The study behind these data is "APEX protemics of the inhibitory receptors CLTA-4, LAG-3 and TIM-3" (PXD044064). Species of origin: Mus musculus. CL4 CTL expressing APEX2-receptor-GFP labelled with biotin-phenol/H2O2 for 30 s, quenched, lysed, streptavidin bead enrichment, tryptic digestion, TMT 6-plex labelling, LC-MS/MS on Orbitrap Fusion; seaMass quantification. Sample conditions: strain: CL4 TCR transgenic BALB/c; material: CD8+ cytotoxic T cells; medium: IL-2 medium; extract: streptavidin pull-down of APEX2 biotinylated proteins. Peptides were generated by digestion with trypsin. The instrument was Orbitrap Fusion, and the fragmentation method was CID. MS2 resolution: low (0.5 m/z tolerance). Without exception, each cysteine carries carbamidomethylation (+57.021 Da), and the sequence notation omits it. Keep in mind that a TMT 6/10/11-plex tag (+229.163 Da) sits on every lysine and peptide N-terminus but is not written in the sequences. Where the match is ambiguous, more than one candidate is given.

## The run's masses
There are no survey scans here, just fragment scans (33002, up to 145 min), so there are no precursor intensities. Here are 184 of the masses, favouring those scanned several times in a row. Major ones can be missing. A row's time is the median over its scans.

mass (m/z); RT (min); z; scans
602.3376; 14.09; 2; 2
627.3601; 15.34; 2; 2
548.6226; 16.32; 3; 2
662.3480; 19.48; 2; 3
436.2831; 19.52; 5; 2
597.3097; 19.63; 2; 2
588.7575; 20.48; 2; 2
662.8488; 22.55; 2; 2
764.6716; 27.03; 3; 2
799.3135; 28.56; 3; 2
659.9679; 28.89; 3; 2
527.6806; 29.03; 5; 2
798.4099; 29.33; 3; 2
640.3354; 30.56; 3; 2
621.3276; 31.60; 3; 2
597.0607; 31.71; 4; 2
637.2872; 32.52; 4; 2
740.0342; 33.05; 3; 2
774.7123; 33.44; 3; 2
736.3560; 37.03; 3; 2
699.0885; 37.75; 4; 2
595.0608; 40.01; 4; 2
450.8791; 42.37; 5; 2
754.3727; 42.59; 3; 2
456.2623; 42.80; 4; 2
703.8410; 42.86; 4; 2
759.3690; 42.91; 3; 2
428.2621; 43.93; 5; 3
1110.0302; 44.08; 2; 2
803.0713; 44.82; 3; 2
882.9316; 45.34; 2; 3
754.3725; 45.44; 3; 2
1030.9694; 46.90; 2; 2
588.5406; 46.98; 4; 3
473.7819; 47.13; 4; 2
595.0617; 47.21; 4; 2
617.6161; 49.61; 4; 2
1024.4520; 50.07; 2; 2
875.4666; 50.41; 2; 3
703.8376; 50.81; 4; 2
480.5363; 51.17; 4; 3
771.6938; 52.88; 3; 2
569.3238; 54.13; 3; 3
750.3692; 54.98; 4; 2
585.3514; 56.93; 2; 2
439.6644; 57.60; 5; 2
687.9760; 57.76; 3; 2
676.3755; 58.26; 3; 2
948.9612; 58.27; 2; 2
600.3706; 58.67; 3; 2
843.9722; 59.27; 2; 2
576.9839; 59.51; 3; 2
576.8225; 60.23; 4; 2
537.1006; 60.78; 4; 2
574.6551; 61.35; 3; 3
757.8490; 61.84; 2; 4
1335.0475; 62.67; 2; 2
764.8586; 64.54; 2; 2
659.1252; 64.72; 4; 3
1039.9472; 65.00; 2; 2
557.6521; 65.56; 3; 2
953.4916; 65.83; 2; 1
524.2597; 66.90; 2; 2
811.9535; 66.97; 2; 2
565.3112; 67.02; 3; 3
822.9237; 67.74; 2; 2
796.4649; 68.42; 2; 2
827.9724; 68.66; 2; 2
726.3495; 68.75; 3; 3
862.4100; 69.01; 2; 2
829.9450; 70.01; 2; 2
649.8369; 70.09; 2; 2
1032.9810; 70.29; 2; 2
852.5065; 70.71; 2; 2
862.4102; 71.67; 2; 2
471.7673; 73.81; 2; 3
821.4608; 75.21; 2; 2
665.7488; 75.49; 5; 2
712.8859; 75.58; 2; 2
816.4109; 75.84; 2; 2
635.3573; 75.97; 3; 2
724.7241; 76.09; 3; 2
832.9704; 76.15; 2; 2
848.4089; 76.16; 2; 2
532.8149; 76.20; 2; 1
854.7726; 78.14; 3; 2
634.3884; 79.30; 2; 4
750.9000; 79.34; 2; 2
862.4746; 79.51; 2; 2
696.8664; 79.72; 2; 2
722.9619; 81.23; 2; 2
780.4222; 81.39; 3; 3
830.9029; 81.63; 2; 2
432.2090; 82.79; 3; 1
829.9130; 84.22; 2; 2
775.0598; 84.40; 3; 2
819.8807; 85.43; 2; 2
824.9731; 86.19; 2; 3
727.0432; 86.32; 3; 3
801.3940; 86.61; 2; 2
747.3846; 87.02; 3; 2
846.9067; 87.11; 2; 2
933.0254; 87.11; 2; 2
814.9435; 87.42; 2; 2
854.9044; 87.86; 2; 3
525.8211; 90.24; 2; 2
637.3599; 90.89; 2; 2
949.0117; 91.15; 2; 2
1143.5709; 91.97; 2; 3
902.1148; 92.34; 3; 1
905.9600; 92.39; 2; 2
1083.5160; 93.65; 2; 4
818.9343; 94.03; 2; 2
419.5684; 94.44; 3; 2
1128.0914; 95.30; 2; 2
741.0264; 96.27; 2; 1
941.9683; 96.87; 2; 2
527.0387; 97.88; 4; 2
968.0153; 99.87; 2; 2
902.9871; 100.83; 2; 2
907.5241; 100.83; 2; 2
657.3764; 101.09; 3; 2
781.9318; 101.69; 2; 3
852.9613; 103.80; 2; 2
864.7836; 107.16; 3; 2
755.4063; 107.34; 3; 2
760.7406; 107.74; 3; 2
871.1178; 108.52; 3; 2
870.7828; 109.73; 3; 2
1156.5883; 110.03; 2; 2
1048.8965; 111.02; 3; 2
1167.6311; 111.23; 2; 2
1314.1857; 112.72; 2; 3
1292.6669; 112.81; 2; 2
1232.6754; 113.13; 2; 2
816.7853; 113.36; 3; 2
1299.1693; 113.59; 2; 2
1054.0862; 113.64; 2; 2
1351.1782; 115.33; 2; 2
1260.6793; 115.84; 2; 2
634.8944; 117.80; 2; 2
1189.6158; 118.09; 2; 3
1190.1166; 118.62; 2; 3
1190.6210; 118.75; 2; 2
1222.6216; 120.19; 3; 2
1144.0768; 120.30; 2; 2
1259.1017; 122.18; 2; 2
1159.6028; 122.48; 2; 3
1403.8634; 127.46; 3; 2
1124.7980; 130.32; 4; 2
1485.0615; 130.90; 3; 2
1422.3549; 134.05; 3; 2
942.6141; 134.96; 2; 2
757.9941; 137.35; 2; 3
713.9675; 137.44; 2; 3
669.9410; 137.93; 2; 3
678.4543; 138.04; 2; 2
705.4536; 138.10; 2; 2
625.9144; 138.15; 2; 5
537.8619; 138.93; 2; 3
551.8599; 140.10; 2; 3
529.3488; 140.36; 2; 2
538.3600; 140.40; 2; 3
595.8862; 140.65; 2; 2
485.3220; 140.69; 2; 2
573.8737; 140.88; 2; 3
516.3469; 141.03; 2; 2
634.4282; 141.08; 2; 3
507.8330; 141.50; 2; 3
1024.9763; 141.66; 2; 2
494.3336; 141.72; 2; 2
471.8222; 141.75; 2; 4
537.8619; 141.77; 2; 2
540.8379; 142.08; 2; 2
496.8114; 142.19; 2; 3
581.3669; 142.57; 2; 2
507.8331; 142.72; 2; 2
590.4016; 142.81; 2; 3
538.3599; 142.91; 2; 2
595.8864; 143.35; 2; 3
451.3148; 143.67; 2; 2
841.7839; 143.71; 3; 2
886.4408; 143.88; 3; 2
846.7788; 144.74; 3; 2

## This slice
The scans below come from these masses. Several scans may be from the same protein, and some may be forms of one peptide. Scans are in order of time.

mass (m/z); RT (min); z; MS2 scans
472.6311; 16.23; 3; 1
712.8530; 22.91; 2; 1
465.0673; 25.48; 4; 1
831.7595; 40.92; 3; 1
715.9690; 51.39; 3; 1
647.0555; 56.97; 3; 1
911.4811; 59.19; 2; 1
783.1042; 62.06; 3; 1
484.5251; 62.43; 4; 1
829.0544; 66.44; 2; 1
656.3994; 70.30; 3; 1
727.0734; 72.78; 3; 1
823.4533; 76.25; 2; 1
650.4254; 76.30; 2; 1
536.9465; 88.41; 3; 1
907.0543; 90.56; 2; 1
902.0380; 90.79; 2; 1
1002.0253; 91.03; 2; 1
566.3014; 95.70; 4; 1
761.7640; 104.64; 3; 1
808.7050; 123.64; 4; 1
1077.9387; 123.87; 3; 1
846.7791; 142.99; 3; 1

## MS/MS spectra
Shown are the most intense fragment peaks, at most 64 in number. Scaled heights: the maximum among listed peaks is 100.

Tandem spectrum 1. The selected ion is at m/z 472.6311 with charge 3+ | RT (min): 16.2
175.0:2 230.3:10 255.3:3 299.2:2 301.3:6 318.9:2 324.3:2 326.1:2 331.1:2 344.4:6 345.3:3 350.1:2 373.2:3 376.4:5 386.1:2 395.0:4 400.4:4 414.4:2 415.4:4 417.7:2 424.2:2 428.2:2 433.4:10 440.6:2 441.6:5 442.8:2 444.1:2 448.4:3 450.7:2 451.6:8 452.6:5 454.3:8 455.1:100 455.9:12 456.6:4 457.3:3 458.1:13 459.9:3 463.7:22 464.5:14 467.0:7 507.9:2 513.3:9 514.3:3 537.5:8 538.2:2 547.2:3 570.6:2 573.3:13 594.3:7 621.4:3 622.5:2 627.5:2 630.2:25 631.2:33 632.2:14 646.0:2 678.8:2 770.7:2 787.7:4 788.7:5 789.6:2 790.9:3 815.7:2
Assignments: 175.0 (y1), 386.1 (y3), 331.1 (b1), 451.6 (b4²⁺), 573.3 (b6²⁺)
Assignment: TKLTQNPR
Match confidence: 0.90
Other candidates: none found
Source protein: 4933411G11Rik protein (Spdye4b, Q8CDE8)

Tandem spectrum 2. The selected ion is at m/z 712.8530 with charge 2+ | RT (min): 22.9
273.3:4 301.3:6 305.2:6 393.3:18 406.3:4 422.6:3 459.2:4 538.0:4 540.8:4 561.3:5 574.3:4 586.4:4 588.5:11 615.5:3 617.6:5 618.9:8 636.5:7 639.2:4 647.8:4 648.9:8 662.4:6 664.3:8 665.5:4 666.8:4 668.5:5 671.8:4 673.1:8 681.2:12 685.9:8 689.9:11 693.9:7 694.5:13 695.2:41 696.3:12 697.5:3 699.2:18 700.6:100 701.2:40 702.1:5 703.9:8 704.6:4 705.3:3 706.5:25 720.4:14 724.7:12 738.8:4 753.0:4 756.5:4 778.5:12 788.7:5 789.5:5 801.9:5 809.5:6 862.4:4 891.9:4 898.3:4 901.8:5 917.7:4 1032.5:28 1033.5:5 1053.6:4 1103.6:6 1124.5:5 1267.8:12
Assignments: 393.3 (y3), 636.5 (y5), 1053.6 (y9), 1124.5 (y10), 301.3 (b1), 588.5 (b4), 917.7 (b7), 1032.5 (b8), 1103.6 (b9), 305.2 (y2-NH3), 705.3 (y6-H2O), 706.5 (y6-NH3), 273.3 (a1), 703.9 (parent-H2O²⁺), 1033.5 (b8 iso1)
Assignment: AASENSQDAFR
Match confidence: 0.99
Other candidates: none found
Source protein: DNA-binding protein Ikaros (Ikzf1, Q03267)

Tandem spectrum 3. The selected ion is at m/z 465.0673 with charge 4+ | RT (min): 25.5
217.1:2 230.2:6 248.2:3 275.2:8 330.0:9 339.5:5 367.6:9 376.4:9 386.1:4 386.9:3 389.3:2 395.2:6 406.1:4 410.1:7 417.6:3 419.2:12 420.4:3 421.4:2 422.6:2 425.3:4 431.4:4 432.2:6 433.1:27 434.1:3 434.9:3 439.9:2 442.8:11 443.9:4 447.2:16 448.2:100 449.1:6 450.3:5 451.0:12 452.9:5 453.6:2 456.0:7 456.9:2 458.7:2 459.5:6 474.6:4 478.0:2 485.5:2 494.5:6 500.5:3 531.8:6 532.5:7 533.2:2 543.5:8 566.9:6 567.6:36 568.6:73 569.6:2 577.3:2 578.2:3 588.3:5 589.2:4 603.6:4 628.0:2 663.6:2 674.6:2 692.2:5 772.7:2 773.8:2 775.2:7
Assignments: 376.4 (y1), 532.5 (y3), 674.6 (y5), 330.0 (b2²⁺), 419.2 (b6³⁺), 442.8 (b7³⁺)
Assignment: AKKPAAAGVK
Match confidence: 0.40
Other candidates: anything else 0.60
Source protein: Histone H1.5 (H1-5, P43276), if the peptide is right

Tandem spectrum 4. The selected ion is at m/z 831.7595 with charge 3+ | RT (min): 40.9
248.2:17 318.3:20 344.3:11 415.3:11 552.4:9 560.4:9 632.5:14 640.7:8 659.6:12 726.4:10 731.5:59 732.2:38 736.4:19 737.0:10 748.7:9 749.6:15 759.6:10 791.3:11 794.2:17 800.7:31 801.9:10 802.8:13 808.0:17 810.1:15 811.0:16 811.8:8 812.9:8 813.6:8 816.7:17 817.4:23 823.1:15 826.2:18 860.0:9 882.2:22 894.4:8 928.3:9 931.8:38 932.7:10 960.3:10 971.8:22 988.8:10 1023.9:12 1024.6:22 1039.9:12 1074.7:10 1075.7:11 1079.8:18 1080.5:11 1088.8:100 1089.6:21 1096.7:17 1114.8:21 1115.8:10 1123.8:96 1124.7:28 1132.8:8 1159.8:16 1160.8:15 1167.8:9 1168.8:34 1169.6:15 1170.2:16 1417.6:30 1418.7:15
Assignments: 817.4 (y12²⁺), 344.3 (b1), 560.4 (b3), 759.6 (b5), 1088.8 (b8), 659.6 (b10²⁺), 1023.9 (b15²⁺), 1080.5 (b16²⁺), 894.4 (y14-H2O²⁺), 736.4 (b12-H2O²⁺), 731.5 (a5), 1075.7 (y7 or y17²⁺), 1089.6 (b8 iso1)
Assignment: NTDQATMPDNTAAQKLCR
Match confidence: 0.90
Other candidates: none found
Source protein: Myosin-14 (Myh14, Q6URW6)

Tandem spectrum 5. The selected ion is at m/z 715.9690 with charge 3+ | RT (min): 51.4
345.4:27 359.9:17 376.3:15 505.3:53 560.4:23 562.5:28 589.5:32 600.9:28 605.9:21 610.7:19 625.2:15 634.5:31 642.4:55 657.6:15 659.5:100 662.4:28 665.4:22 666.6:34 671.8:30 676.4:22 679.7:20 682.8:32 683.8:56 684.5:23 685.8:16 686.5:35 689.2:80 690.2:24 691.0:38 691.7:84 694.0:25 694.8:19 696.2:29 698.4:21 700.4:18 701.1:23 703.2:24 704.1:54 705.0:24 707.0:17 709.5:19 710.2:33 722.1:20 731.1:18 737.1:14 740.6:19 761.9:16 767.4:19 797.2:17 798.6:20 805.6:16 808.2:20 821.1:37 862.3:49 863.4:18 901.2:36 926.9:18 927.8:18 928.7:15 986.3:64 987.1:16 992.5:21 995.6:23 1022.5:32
Assignments: 505.3 (y4), 642.4 (y5), 805.6 (y6), 1022.5 (y8), 634.5 (y10²⁺), 901.2 (y14²⁺), 345.4 (b1), 589.5 (b3), 992.5 (b6), 562.5 (b7²⁺), 821.1 (b11²⁺), 986.3 (b14²⁺), 700.4 (b4-H2O)
Assignment: DPFECNMCGYHSQDR selected as M+1
Match confidence: 0.99
Other candidates: none found
Source protein: DNA-binding protein Ikaros (Ikzf1, Q03267)

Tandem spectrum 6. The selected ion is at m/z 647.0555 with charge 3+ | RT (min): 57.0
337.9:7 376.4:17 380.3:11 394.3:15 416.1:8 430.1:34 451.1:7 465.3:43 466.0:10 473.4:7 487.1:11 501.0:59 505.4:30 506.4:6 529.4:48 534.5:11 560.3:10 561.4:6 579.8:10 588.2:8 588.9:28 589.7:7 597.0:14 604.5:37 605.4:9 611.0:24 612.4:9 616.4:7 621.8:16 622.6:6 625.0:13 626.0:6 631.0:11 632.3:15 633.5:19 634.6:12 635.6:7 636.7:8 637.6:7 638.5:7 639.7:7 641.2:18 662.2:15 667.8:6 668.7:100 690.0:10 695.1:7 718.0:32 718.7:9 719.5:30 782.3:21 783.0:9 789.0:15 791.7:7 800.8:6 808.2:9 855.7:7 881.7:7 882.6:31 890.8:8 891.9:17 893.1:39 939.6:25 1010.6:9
Assignments: 376.4 (y1), 505.4 (y2), 604.5 (y3), 719.5 (y4), 882.6 (y5), 939.6 (y6), 1010.6 (y7), 633.5 (y10²⁺), 337.9 (b2²⁺), 394.3 (b3²⁺), 430.1 (b4²⁺), 465.3 (b5²⁺), 501.0 (b6²⁺), 529.4 (b7²⁺), 611.0 (b8²⁺), 668.7 (b9²⁺), 718.0 (b10²⁺), 641.2 (parent-H2O³⁺), 506.4 (y2 iso1), 605.4 (y3 iso1)
Assignment: KSLAAAGYDVEK
Match confidence: 0.99
Other candidates: none found
Source protein: Histone H1.1 (H1-1, P43275)

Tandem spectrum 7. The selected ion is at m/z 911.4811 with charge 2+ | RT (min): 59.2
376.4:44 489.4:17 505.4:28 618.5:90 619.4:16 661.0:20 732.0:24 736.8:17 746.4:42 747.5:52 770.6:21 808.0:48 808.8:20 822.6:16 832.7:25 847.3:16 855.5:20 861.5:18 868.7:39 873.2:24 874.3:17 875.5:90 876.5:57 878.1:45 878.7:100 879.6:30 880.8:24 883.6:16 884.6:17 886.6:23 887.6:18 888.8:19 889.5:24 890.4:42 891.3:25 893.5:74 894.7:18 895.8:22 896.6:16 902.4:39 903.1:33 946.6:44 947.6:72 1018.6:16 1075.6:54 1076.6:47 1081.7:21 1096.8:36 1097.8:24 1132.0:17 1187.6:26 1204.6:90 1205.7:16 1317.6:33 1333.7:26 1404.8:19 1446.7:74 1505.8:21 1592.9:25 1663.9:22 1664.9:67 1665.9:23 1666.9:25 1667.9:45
Assignments: 376.4 (y1), 505.4 (y2), 618.5 (y3), 747.5 (y4), 876.5 (y5), 947.6 (y6), 1076.6 (y7), 1333.7 (y9), 1404.8 (y10), 1505.8 (y11), 489.4 (b3), 746.4 (b5), 875.5 (b6), 946.6 (b7), 1075.6 (b8), 1317.6 (b10), 1446.7 (b11), 1187.6 (b9-NH3 or y8-NH3), 1204.6 (y8 or b9), 902.4 (parent-H2O²⁺), 619.4 (y3 iso1)
Assignment: STAEQEAEELEK
Match confidence: 0.99
Other candidates: none found
Source protein: Targeting protein for Xklp2 (Tpx2, A2APB8)

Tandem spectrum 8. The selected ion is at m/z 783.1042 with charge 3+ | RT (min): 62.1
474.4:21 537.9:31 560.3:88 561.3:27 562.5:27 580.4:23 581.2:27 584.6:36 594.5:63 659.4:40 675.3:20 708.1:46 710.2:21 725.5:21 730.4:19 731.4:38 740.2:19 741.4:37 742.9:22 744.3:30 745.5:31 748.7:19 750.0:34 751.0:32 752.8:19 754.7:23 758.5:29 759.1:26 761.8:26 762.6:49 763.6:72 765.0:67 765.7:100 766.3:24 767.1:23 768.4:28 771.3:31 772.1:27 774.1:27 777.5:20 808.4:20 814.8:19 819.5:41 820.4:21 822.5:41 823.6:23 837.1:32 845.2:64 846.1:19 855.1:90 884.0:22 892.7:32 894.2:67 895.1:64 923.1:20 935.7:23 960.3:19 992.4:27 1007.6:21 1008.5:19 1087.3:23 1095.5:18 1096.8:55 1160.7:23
Assignments: 675.3 (y4), 762.6 (y5), 819.5 (y6), 1160.7 (y9), 581.2 (y9²⁺), 759.1 (y12²⁺), 474.4 (b2), 960.3 (b4), 537.9 (b5²⁺), 594.5 (b6²⁺), 765.0 (b9²⁺), 837.1 (b11²⁺), 777.5 (parent-H2O³⁺), 820.4 (y6 iso1)
Assignment: EDKENIPEDGSLVSK
Match confidence: 0.98
Other candidates: none found
Source protein: Serine/threonine-protein kinase 17B (Stk17b, Q8BG48)

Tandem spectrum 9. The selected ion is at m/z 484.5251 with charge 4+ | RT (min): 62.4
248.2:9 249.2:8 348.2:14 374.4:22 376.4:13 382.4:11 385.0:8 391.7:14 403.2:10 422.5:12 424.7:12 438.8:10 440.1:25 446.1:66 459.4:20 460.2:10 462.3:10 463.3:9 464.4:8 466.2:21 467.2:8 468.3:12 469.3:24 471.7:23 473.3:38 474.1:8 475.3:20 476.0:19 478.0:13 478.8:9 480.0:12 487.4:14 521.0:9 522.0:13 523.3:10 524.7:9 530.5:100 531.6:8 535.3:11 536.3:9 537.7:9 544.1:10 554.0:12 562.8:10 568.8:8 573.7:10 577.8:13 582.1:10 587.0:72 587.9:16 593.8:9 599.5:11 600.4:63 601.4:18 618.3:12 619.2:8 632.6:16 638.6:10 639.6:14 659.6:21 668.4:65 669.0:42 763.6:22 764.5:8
Assignments: 480.0 (y8²⁺), 530.5 (y9²⁺), 587.0 (y10²⁺), 668.4 (y11²⁺), 446.1 (y11³⁺), 374.4 (b2), 487.4 (b3), 600.4 (b4), 763.6 (b5), 469.3 (b3-H2O), 459.4 (a3), 601.4 (b4 iso1), 764.5 (b5 iso1)
Assignment: SGLIYLTNHINPHAR
Match confidence: 0.90
Other candidates: none found
Source protein: DNA-binding protein Ikaros (Ikzf1, Q03267)

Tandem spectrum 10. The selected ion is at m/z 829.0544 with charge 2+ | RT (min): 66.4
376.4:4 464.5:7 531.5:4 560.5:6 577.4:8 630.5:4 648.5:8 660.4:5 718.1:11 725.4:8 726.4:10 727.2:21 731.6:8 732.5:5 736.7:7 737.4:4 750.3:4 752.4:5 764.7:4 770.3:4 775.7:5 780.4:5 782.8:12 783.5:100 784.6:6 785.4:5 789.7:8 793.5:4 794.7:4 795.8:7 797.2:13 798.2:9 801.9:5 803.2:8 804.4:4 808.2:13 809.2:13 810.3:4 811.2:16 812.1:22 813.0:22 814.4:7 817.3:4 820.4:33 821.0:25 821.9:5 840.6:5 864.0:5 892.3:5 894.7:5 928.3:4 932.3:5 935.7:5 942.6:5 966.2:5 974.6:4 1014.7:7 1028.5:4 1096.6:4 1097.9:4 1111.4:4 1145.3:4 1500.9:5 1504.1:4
Assignments: 376.4 (y1), 1014.7 (y5), 811.2 (b7), 648.5 (y8-H2O²⁺), 793.5 (b7-H2O), 783.5 (a7), 820.4 (parent-H2O²⁺), 821.0 (parent-NH3²⁺)
Assignment: GGVSLPALKK
Match confidence: 0.90
Other candidates: none found
Source protein: Histone H1.5 (H1-5, P43276)

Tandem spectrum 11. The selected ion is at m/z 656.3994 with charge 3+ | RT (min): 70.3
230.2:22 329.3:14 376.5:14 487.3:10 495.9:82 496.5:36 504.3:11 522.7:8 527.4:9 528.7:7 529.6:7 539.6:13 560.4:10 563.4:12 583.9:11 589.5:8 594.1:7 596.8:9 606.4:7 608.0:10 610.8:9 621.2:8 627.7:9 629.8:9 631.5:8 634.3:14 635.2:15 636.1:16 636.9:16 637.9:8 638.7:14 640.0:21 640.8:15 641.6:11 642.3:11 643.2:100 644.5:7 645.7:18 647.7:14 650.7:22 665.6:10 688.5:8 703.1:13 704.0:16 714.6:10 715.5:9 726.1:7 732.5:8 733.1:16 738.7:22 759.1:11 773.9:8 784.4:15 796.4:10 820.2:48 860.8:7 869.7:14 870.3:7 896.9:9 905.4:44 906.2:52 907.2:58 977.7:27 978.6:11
Assignments: 376.5 (y1), 504.3 (y2), 495.9 (y4²⁺), 703.1 (y8²⁺), 738.7 (y9²⁺), 820.2 (y10²⁺), 329.3 (b1), 563.4 (b3), 977.7 (b7), 732.5 (b9²⁺), 796.4 (b10²⁺), 650.7 (parent-H2O³⁺), 978.6 (b7 iso1)
Assignment: VYAVLSDKEQK
Match confidence: 0.99
Other candidates: none found
Source protein: DnaJ homolog subfamily C member 9 (Dnajc9, Q91WN1)

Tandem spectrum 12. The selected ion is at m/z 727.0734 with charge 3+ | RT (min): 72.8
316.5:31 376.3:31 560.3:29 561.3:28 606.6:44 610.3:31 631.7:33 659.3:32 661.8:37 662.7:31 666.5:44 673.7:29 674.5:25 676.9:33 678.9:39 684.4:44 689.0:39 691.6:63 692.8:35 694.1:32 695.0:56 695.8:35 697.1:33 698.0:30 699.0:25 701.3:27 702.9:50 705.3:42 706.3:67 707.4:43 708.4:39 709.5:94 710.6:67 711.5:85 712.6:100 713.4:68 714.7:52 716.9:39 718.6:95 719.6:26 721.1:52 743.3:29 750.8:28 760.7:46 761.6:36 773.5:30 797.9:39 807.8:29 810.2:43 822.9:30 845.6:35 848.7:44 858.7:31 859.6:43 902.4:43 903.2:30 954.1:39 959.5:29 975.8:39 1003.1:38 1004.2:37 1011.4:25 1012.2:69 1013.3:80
Assignments: 666.5 (y9²⁺), 810.2 (y12²⁺), 845.6 (y13²⁺), 902.4 (y14²⁺), 1003.1 (b14²⁺), 959.5 (y6-NH3), 743.3 (b5-H2O), 721.1 (parent-H2O³⁺)
Assignment: FIATVSPEEETDKVR
Match confidence: 0.99
Other candidates: none found
Source protein: Leucine-rich repeat and WD repeat-containing protein 1 (LRWD1, Q8BUI3)

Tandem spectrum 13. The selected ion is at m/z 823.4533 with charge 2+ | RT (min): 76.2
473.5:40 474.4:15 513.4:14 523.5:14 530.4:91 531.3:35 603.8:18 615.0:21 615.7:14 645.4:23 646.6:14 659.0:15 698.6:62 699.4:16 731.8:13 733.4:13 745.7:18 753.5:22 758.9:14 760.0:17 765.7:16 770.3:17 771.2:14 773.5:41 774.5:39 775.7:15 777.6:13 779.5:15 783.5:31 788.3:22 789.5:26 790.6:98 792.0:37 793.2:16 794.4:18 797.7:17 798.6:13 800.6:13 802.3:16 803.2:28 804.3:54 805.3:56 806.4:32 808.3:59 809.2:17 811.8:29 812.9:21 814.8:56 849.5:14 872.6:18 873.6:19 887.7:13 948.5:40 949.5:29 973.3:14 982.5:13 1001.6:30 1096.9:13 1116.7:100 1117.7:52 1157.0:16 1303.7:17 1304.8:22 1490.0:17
Assignments: 530.4 (y4), 645.4 (y5), 774.5 (y6), 873.6 (y7), 1303.7 (y11), 773.5 (b5), 872.6 (b6), 1001.6 (b7), 1116.7 (b8), 513.4 (b3-H2O), 814.8 (parent-H2O²⁺), 1117.7 (b8 iso1)
Assignment: ITSLEVEN[+0.9840]QNLR
Match confidence: 0.99
Other candidates: none found
Source protein: Elongation factor 1-delta (Eef1d, P57776)

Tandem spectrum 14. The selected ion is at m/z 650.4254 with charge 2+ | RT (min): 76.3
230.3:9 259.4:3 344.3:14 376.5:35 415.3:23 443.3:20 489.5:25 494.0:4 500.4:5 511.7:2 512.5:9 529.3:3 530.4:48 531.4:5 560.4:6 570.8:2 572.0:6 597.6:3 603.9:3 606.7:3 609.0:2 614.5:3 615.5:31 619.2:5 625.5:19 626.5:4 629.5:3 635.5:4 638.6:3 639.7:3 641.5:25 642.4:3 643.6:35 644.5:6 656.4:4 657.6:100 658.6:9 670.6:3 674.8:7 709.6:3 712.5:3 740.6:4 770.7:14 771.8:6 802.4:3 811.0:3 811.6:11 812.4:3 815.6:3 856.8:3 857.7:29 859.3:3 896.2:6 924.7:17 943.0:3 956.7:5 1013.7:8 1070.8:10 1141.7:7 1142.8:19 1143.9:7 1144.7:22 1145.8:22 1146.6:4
Against scan 10, this peptide measures about 357.26 Da lighter. Shared peaks include that scan's b7 and y1. Shifted by that mass: that scan's y5 to 657.6 (y4 here).
Assignments: 376.5 (y1), 489.5 (y2), 657.6 (y4), 770.7 (y5), 857.7 (y6), 956.7 (y7), 344.3 (b2), 443.3 (b3), 530.4 (b4), 643.6 (b5), 740.6 (b6), 811.6 (b7), 924.7 (b8), 512.5 (b4-H2O), 625.5 (b5-H2O), 259.4 (a1), 415.3 (a3), 615.5 (a5), 641.5 (parent-H2O²⁺), 531.4 (b4 iso1), 626.5 (b5-H2O iso1), 644.5 (b5 iso1), 658.6 (y4 iso1), 771.8 (y5 iso1)
Assignment: GGVSLPALK
Match confidence: 0.99
Other candidates: none found
Source protein: Histone H1.5 (H1-5, P43276)

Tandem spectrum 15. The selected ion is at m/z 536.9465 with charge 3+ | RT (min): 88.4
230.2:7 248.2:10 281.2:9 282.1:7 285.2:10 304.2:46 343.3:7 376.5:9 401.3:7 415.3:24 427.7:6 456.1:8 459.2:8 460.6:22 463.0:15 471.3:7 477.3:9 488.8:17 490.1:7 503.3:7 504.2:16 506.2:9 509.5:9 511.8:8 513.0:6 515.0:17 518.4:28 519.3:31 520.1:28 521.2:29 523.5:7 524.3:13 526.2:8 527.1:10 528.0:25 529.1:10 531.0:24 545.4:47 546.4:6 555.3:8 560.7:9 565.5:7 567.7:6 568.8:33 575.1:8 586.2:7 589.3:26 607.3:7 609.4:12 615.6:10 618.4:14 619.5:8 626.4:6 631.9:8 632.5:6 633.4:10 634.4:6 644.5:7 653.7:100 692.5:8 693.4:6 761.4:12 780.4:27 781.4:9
Assignments: 304.2 (y2), 633.4 (y5), 780.4 (y6), 459.2 (y7²⁺), 692.5 (b4), 415.3 (b5²⁺), 488.8 (b6²⁺), 653.7 (b9²⁺), 401.3 (y3-H2O), 503.3 (y4-NH3), 545.4 (b3 or b7²⁺), 781.4 (y6 iso1)
Assignment: TVDFHFLTDER
Match confidence: 0.99
Other candidates: none found
Source protein: Targeting protein for Xklp2 (Tpx2, A2APB8)

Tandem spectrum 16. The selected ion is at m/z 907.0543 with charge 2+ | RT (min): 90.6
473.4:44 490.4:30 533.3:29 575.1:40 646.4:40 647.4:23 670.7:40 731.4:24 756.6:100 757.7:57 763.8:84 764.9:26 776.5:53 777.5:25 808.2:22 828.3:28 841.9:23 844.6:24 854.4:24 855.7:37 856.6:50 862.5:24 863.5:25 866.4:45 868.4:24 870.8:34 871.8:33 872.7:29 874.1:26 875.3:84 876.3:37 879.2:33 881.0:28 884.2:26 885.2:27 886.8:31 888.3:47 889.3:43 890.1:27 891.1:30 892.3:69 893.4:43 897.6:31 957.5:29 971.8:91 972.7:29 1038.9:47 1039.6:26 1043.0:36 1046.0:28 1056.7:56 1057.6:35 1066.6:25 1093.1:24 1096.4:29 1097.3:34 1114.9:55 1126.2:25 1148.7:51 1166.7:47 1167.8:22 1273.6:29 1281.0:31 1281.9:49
Assignments: 473.4 (y2), 756.6 (y5), 855.7 (y6), 1166.7 (y9), 533.3 (b3), 646.4 (b4), 856.6 (b6), 957.5 (b7), 1056.7 (b8), 897.6 (parent-H2O²⁺), 757.7 (y5 iso1), 1057.6 (b8 iso1), 1167.8 (y9 iso1)
Assignment: SSELPLTVPVSPK selected as M+1
Match confidence: 0.99
Other candidates: none found
Source protein: Targeting protein for Xklp2 (Tpx2, A2APB8)

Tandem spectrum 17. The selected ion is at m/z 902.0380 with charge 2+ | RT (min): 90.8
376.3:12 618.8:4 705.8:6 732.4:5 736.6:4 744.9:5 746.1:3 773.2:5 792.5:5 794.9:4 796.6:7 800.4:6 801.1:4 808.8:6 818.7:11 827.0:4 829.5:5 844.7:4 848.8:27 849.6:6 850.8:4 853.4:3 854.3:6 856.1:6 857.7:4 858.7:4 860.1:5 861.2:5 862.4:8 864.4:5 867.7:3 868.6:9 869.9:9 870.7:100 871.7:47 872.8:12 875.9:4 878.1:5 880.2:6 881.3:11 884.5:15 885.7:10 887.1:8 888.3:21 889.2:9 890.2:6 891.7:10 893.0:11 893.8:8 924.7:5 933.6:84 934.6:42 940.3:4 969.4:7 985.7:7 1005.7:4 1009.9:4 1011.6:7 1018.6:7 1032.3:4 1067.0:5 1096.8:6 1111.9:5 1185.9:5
Assignments: 376.3 (y1), 870.7 (y6), 985.7 (y7), 1185.9 (y9), 818.7 (b6), 933.6 (b7), 893.0 (parent-H2O²⁺), 871.7 (y6 iso1), 934.6 (b7 iso1)
Assignment: LTSSSIDPGLNIK
Match confidence: 0.95
Other candidates: none found
Source protein: Deoxynucleotidyltransferase terminal-interacting protein 2 (Dnttip2, Q8R2M2)

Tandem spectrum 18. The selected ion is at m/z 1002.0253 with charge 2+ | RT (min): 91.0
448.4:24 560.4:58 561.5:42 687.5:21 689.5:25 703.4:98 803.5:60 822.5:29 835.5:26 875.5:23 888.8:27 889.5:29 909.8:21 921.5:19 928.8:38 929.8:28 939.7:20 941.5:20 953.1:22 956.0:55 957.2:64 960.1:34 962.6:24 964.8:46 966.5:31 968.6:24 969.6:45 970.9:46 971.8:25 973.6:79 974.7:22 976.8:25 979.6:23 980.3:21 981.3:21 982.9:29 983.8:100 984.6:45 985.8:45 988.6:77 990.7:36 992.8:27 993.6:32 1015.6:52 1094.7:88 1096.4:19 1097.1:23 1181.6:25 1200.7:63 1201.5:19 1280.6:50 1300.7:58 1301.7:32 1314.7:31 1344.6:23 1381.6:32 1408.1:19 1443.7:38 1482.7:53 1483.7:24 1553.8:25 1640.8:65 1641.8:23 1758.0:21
Assignments: 703.4 (y7), 875.5 (y9), 988.6 (y10), 1200.7 (y12), 1314.7 (y13), 448.4 (b2), 689.5 (b4), 803.5 (b5), 1015.6 (b7), 1300.7 (b10), 1758.0 (b15), 1301.7 (b10 iso1)
Assignment: AFLQNPDLGDAASVEAR
Match confidence: 0.99
Other candidates: none found
Source protein: Zinc finger protein Aiolos (Ikzf3, O08900)

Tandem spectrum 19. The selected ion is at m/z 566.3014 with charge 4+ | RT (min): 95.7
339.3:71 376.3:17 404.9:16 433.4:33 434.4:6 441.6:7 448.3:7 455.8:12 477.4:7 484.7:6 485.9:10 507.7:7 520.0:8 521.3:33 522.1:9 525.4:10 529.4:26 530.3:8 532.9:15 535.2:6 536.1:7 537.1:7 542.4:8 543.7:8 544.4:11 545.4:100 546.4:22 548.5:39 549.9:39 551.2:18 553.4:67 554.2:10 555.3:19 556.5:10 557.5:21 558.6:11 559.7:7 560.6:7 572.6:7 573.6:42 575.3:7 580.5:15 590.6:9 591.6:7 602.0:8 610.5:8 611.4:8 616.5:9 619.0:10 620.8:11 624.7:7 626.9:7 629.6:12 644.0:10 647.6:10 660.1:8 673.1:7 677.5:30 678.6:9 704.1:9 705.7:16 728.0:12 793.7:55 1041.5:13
Assignments: 376.3 (y1), 433.4 (y2), 580.5 (y3), 677.5 (y4), 339.3 (y4²⁺), 404.9 (y5²⁺), 573.6 (y12³⁺), 545.4 (b3), 728.0 (b10²⁺), 793.7 (b11²⁺), 434.4 (y2 iso1), 546.4 (b3 iso1), 678.6 (y4 iso1)
Assignment: ISDPHVEHYFMPFGK
Match confidence: 0.98
Other candidates: none found
Source protein: Beta-1,4 N-acetylgalactosaminyltransferase 1 (B4galnt1, Q09200)

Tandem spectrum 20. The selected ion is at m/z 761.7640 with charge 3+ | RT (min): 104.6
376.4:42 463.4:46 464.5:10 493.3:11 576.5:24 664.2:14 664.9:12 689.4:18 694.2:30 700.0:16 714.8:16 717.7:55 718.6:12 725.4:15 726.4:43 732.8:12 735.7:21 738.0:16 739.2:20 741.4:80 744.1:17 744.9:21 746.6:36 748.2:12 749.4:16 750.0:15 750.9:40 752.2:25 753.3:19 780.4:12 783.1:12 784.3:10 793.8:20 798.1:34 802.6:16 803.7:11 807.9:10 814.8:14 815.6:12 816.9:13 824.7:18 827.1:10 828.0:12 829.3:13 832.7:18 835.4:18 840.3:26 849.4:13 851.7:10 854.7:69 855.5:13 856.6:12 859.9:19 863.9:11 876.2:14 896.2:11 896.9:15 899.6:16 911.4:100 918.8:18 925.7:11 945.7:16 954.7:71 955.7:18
Assignments: 376.4 (y1), 463.4 (y2), 576.5 (y3), 689.4 (y4), 802.6 (y5), 726.4 (b5), 741.4 (b12²⁺), 798.1 (b13²⁺), 911.4 (b15²⁺), 954.7 (b16²⁺), 854.7 (b14²⁺ or b6), 464.5 (y2 iso1)
Assignment: SNHSAQDAVDNLLLLSK
Match confidence: 0.99
Other candidates: none found
Source protein: DNA-binding protein Ikaros (Ikzf1, Q03267)

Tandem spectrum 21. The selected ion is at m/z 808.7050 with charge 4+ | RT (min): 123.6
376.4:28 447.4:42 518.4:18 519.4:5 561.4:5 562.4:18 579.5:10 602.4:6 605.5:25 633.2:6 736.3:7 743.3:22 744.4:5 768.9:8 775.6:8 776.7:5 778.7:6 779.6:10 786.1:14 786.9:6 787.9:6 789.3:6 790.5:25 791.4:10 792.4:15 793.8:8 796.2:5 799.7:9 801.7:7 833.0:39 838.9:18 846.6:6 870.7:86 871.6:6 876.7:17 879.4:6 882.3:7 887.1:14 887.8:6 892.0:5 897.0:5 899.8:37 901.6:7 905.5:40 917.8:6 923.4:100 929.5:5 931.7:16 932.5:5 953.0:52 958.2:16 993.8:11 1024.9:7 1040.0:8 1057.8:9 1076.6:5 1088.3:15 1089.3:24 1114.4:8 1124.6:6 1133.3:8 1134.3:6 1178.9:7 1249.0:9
Assignments: 376.4 (y1), 447.4 (y2), 518.4 (y3), 605.5 (y4), 876.7 (y7), 901.6 (b12²⁺), 958.2 (b13²⁺), 993.8 (b14²⁺), 1057.8 (b15²⁺), 1114.4 (b16²⁺), 1178.9 (b17²⁺), 1249.0 (b19-H2O²⁺), 519.4 (y3 iso1)
Assignment: SLEGDLEDLKDQIAQLEASLSAAK
Match confidence: 0.99
Other candidates: none found
Source protein: Lamin-B1 (Lmnb1, P14733)

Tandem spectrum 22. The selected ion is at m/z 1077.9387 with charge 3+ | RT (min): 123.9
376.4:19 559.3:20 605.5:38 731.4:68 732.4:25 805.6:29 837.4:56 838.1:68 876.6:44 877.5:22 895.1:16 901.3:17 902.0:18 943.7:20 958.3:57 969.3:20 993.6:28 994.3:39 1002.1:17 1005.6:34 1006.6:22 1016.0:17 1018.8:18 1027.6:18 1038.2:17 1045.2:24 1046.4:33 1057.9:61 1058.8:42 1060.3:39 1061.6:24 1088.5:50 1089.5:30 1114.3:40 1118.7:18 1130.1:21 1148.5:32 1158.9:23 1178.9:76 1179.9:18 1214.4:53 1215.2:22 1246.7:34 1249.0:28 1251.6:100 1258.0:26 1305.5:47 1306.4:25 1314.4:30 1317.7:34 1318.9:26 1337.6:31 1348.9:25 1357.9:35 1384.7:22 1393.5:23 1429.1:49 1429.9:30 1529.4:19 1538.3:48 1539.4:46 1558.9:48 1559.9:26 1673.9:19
The same neutral mass as scan 21, at another charge and at about the same time. Shared peaks include scan 21's b13²⁺, b14²⁺, b15²⁺, b16²⁺, b17²⁺, y1, y4 and y7.
Assignments: 376.4 (y1), 605.5 (y4), 805.6 (y6), 876.6 (y7), 1005.6 (y8), 1118.7 (y9), 1246.7 (y10), 1317.7 (y11), 1016.0 (y15²⁺), 1130.1 (y17²⁺), 1251.6 (y19²⁺), 1337.6 (y21²⁺), 559.3 (b3), 731.4 (b5), 1088.5 (b8), 902.0 (b12²⁺), 958.3 (b13²⁺), 993.6 (b14²⁺), 1057.9 (b15²⁺), 1114.3 (b16²⁺), 1178.9 (b17²⁺), 1214.4 (b18²⁺), 1258.0 (b19²⁺), 1314.4 (b20²⁺), 1357.9 (b21²⁺), 1393.5 (b22²⁺), 1429.1 (b23²⁺), 1305.5 (b20-H2O²⁺), 1348.9 (b21-H2O²⁺), 837.4 (y14²⁺ or b11²⁺), 1558.9 (y13 or b10), 1673.9 (y14 or b11), 732.4 (b5 iso1), 877.5 (y7 iso1), 1006.6 (y8 iso1), 1089.5 (b8 iso1), 1318.9 (y11 iso1)
Assignment: SLEGDLEDLKDQIAQLEASLSAAK
Match confidence: 0.99
Other candidates: none found
Source protein: Lamin-B1 (Lmnb1, P14733)

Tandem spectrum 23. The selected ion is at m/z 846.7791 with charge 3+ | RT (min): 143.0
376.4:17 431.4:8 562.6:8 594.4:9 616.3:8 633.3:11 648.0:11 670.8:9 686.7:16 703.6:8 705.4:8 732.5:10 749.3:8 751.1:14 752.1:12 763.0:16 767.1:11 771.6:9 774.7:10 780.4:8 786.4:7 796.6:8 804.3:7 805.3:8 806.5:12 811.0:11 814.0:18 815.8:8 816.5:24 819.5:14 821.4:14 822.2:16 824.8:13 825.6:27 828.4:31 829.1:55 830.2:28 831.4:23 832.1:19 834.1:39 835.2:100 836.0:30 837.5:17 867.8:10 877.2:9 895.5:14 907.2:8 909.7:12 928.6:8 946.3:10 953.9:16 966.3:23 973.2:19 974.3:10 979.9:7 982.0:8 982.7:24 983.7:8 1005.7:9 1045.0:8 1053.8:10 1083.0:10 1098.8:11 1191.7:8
Assignments: nothing assigned
Assignment: none found

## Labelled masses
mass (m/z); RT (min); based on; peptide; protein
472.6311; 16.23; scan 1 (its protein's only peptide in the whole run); TKLTQNPR; Spdye4b (rests on one peptide)
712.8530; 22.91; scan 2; AASENSQDAFR; Ikzf1
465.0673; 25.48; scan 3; AKKPAAAGVK (only a guess); H1-5, if the peptide is right
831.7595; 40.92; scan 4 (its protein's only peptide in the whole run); NTDQATMPDNTAAQKLCR; Myh14 (rests on one peptide)
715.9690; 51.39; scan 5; DPFECNMCGYHSQDR selected as M+1; Ikzf1
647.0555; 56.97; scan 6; KSLAAAGYDVEK; H1-1
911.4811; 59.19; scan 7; STAEQEAEELEK; Tpx2
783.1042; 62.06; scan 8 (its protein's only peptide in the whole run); EDKENIPEDGSLVSK; Stk17b (rests on one peptide)
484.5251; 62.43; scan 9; SGLIYLTNHINPHAR; Ikzf1
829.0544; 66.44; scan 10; GGVSLPALKK; H1-5
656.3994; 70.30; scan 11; VYAVLSDKEQK; Dnajc9
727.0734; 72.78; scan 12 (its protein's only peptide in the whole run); FIATVSPEEETDKVR; LRWD1 (rests on one peptide)
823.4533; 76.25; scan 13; ITSLEVEN[+0.9840]QNLR; Eef1d
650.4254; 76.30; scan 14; GGVSLPALK; H1-5
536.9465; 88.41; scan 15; TVDFHFLTDER; Tpx2
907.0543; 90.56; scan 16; SSELPLTVPVSPK selected as M+1; Tpx2
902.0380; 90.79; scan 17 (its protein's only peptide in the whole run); LTSSSIDPGLNIK; Dnttip2 (rests on one peptide)
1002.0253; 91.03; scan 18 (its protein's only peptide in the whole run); AFLQNPDLGDAASVEAR; Ikzf3 (rests on one peptide)
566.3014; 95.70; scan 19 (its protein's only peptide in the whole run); ISDPHVEHYFMPFGK; B4galnt1 (rests on one peptide)
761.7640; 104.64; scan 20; SNHSAQDAVDNLLLLSK; Ikzf1
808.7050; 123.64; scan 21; SLEGDLEDLKDQIAQLEASLSAAK; Lmnb1
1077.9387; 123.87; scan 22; SLEGDLEDLKDQIAQLEASLSAAK; Lmnb1
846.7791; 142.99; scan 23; unknown; -

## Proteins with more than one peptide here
- Scans 2, 5, 9 and 20: 4 peptides of DNA-binding protein Ikaros (Ikzf1, Q03267). These scans cover residues 357-373, 404-418, 435-445 and 486-500 of its 517 residues.
- Scans 7, 15 and 16: 3 peptides of Targeting protein for Xklp2 (Tpx2, A2APB8). These scans cover residues 259-269, 385-396 and 727-739 of its 745 residues.
- Scans 10 and 14: 2 peptides of Histone H1.5 (H1-5, P43276). These scans cover residues 55-64 of its 223 residues. Scan 3 may belong here too.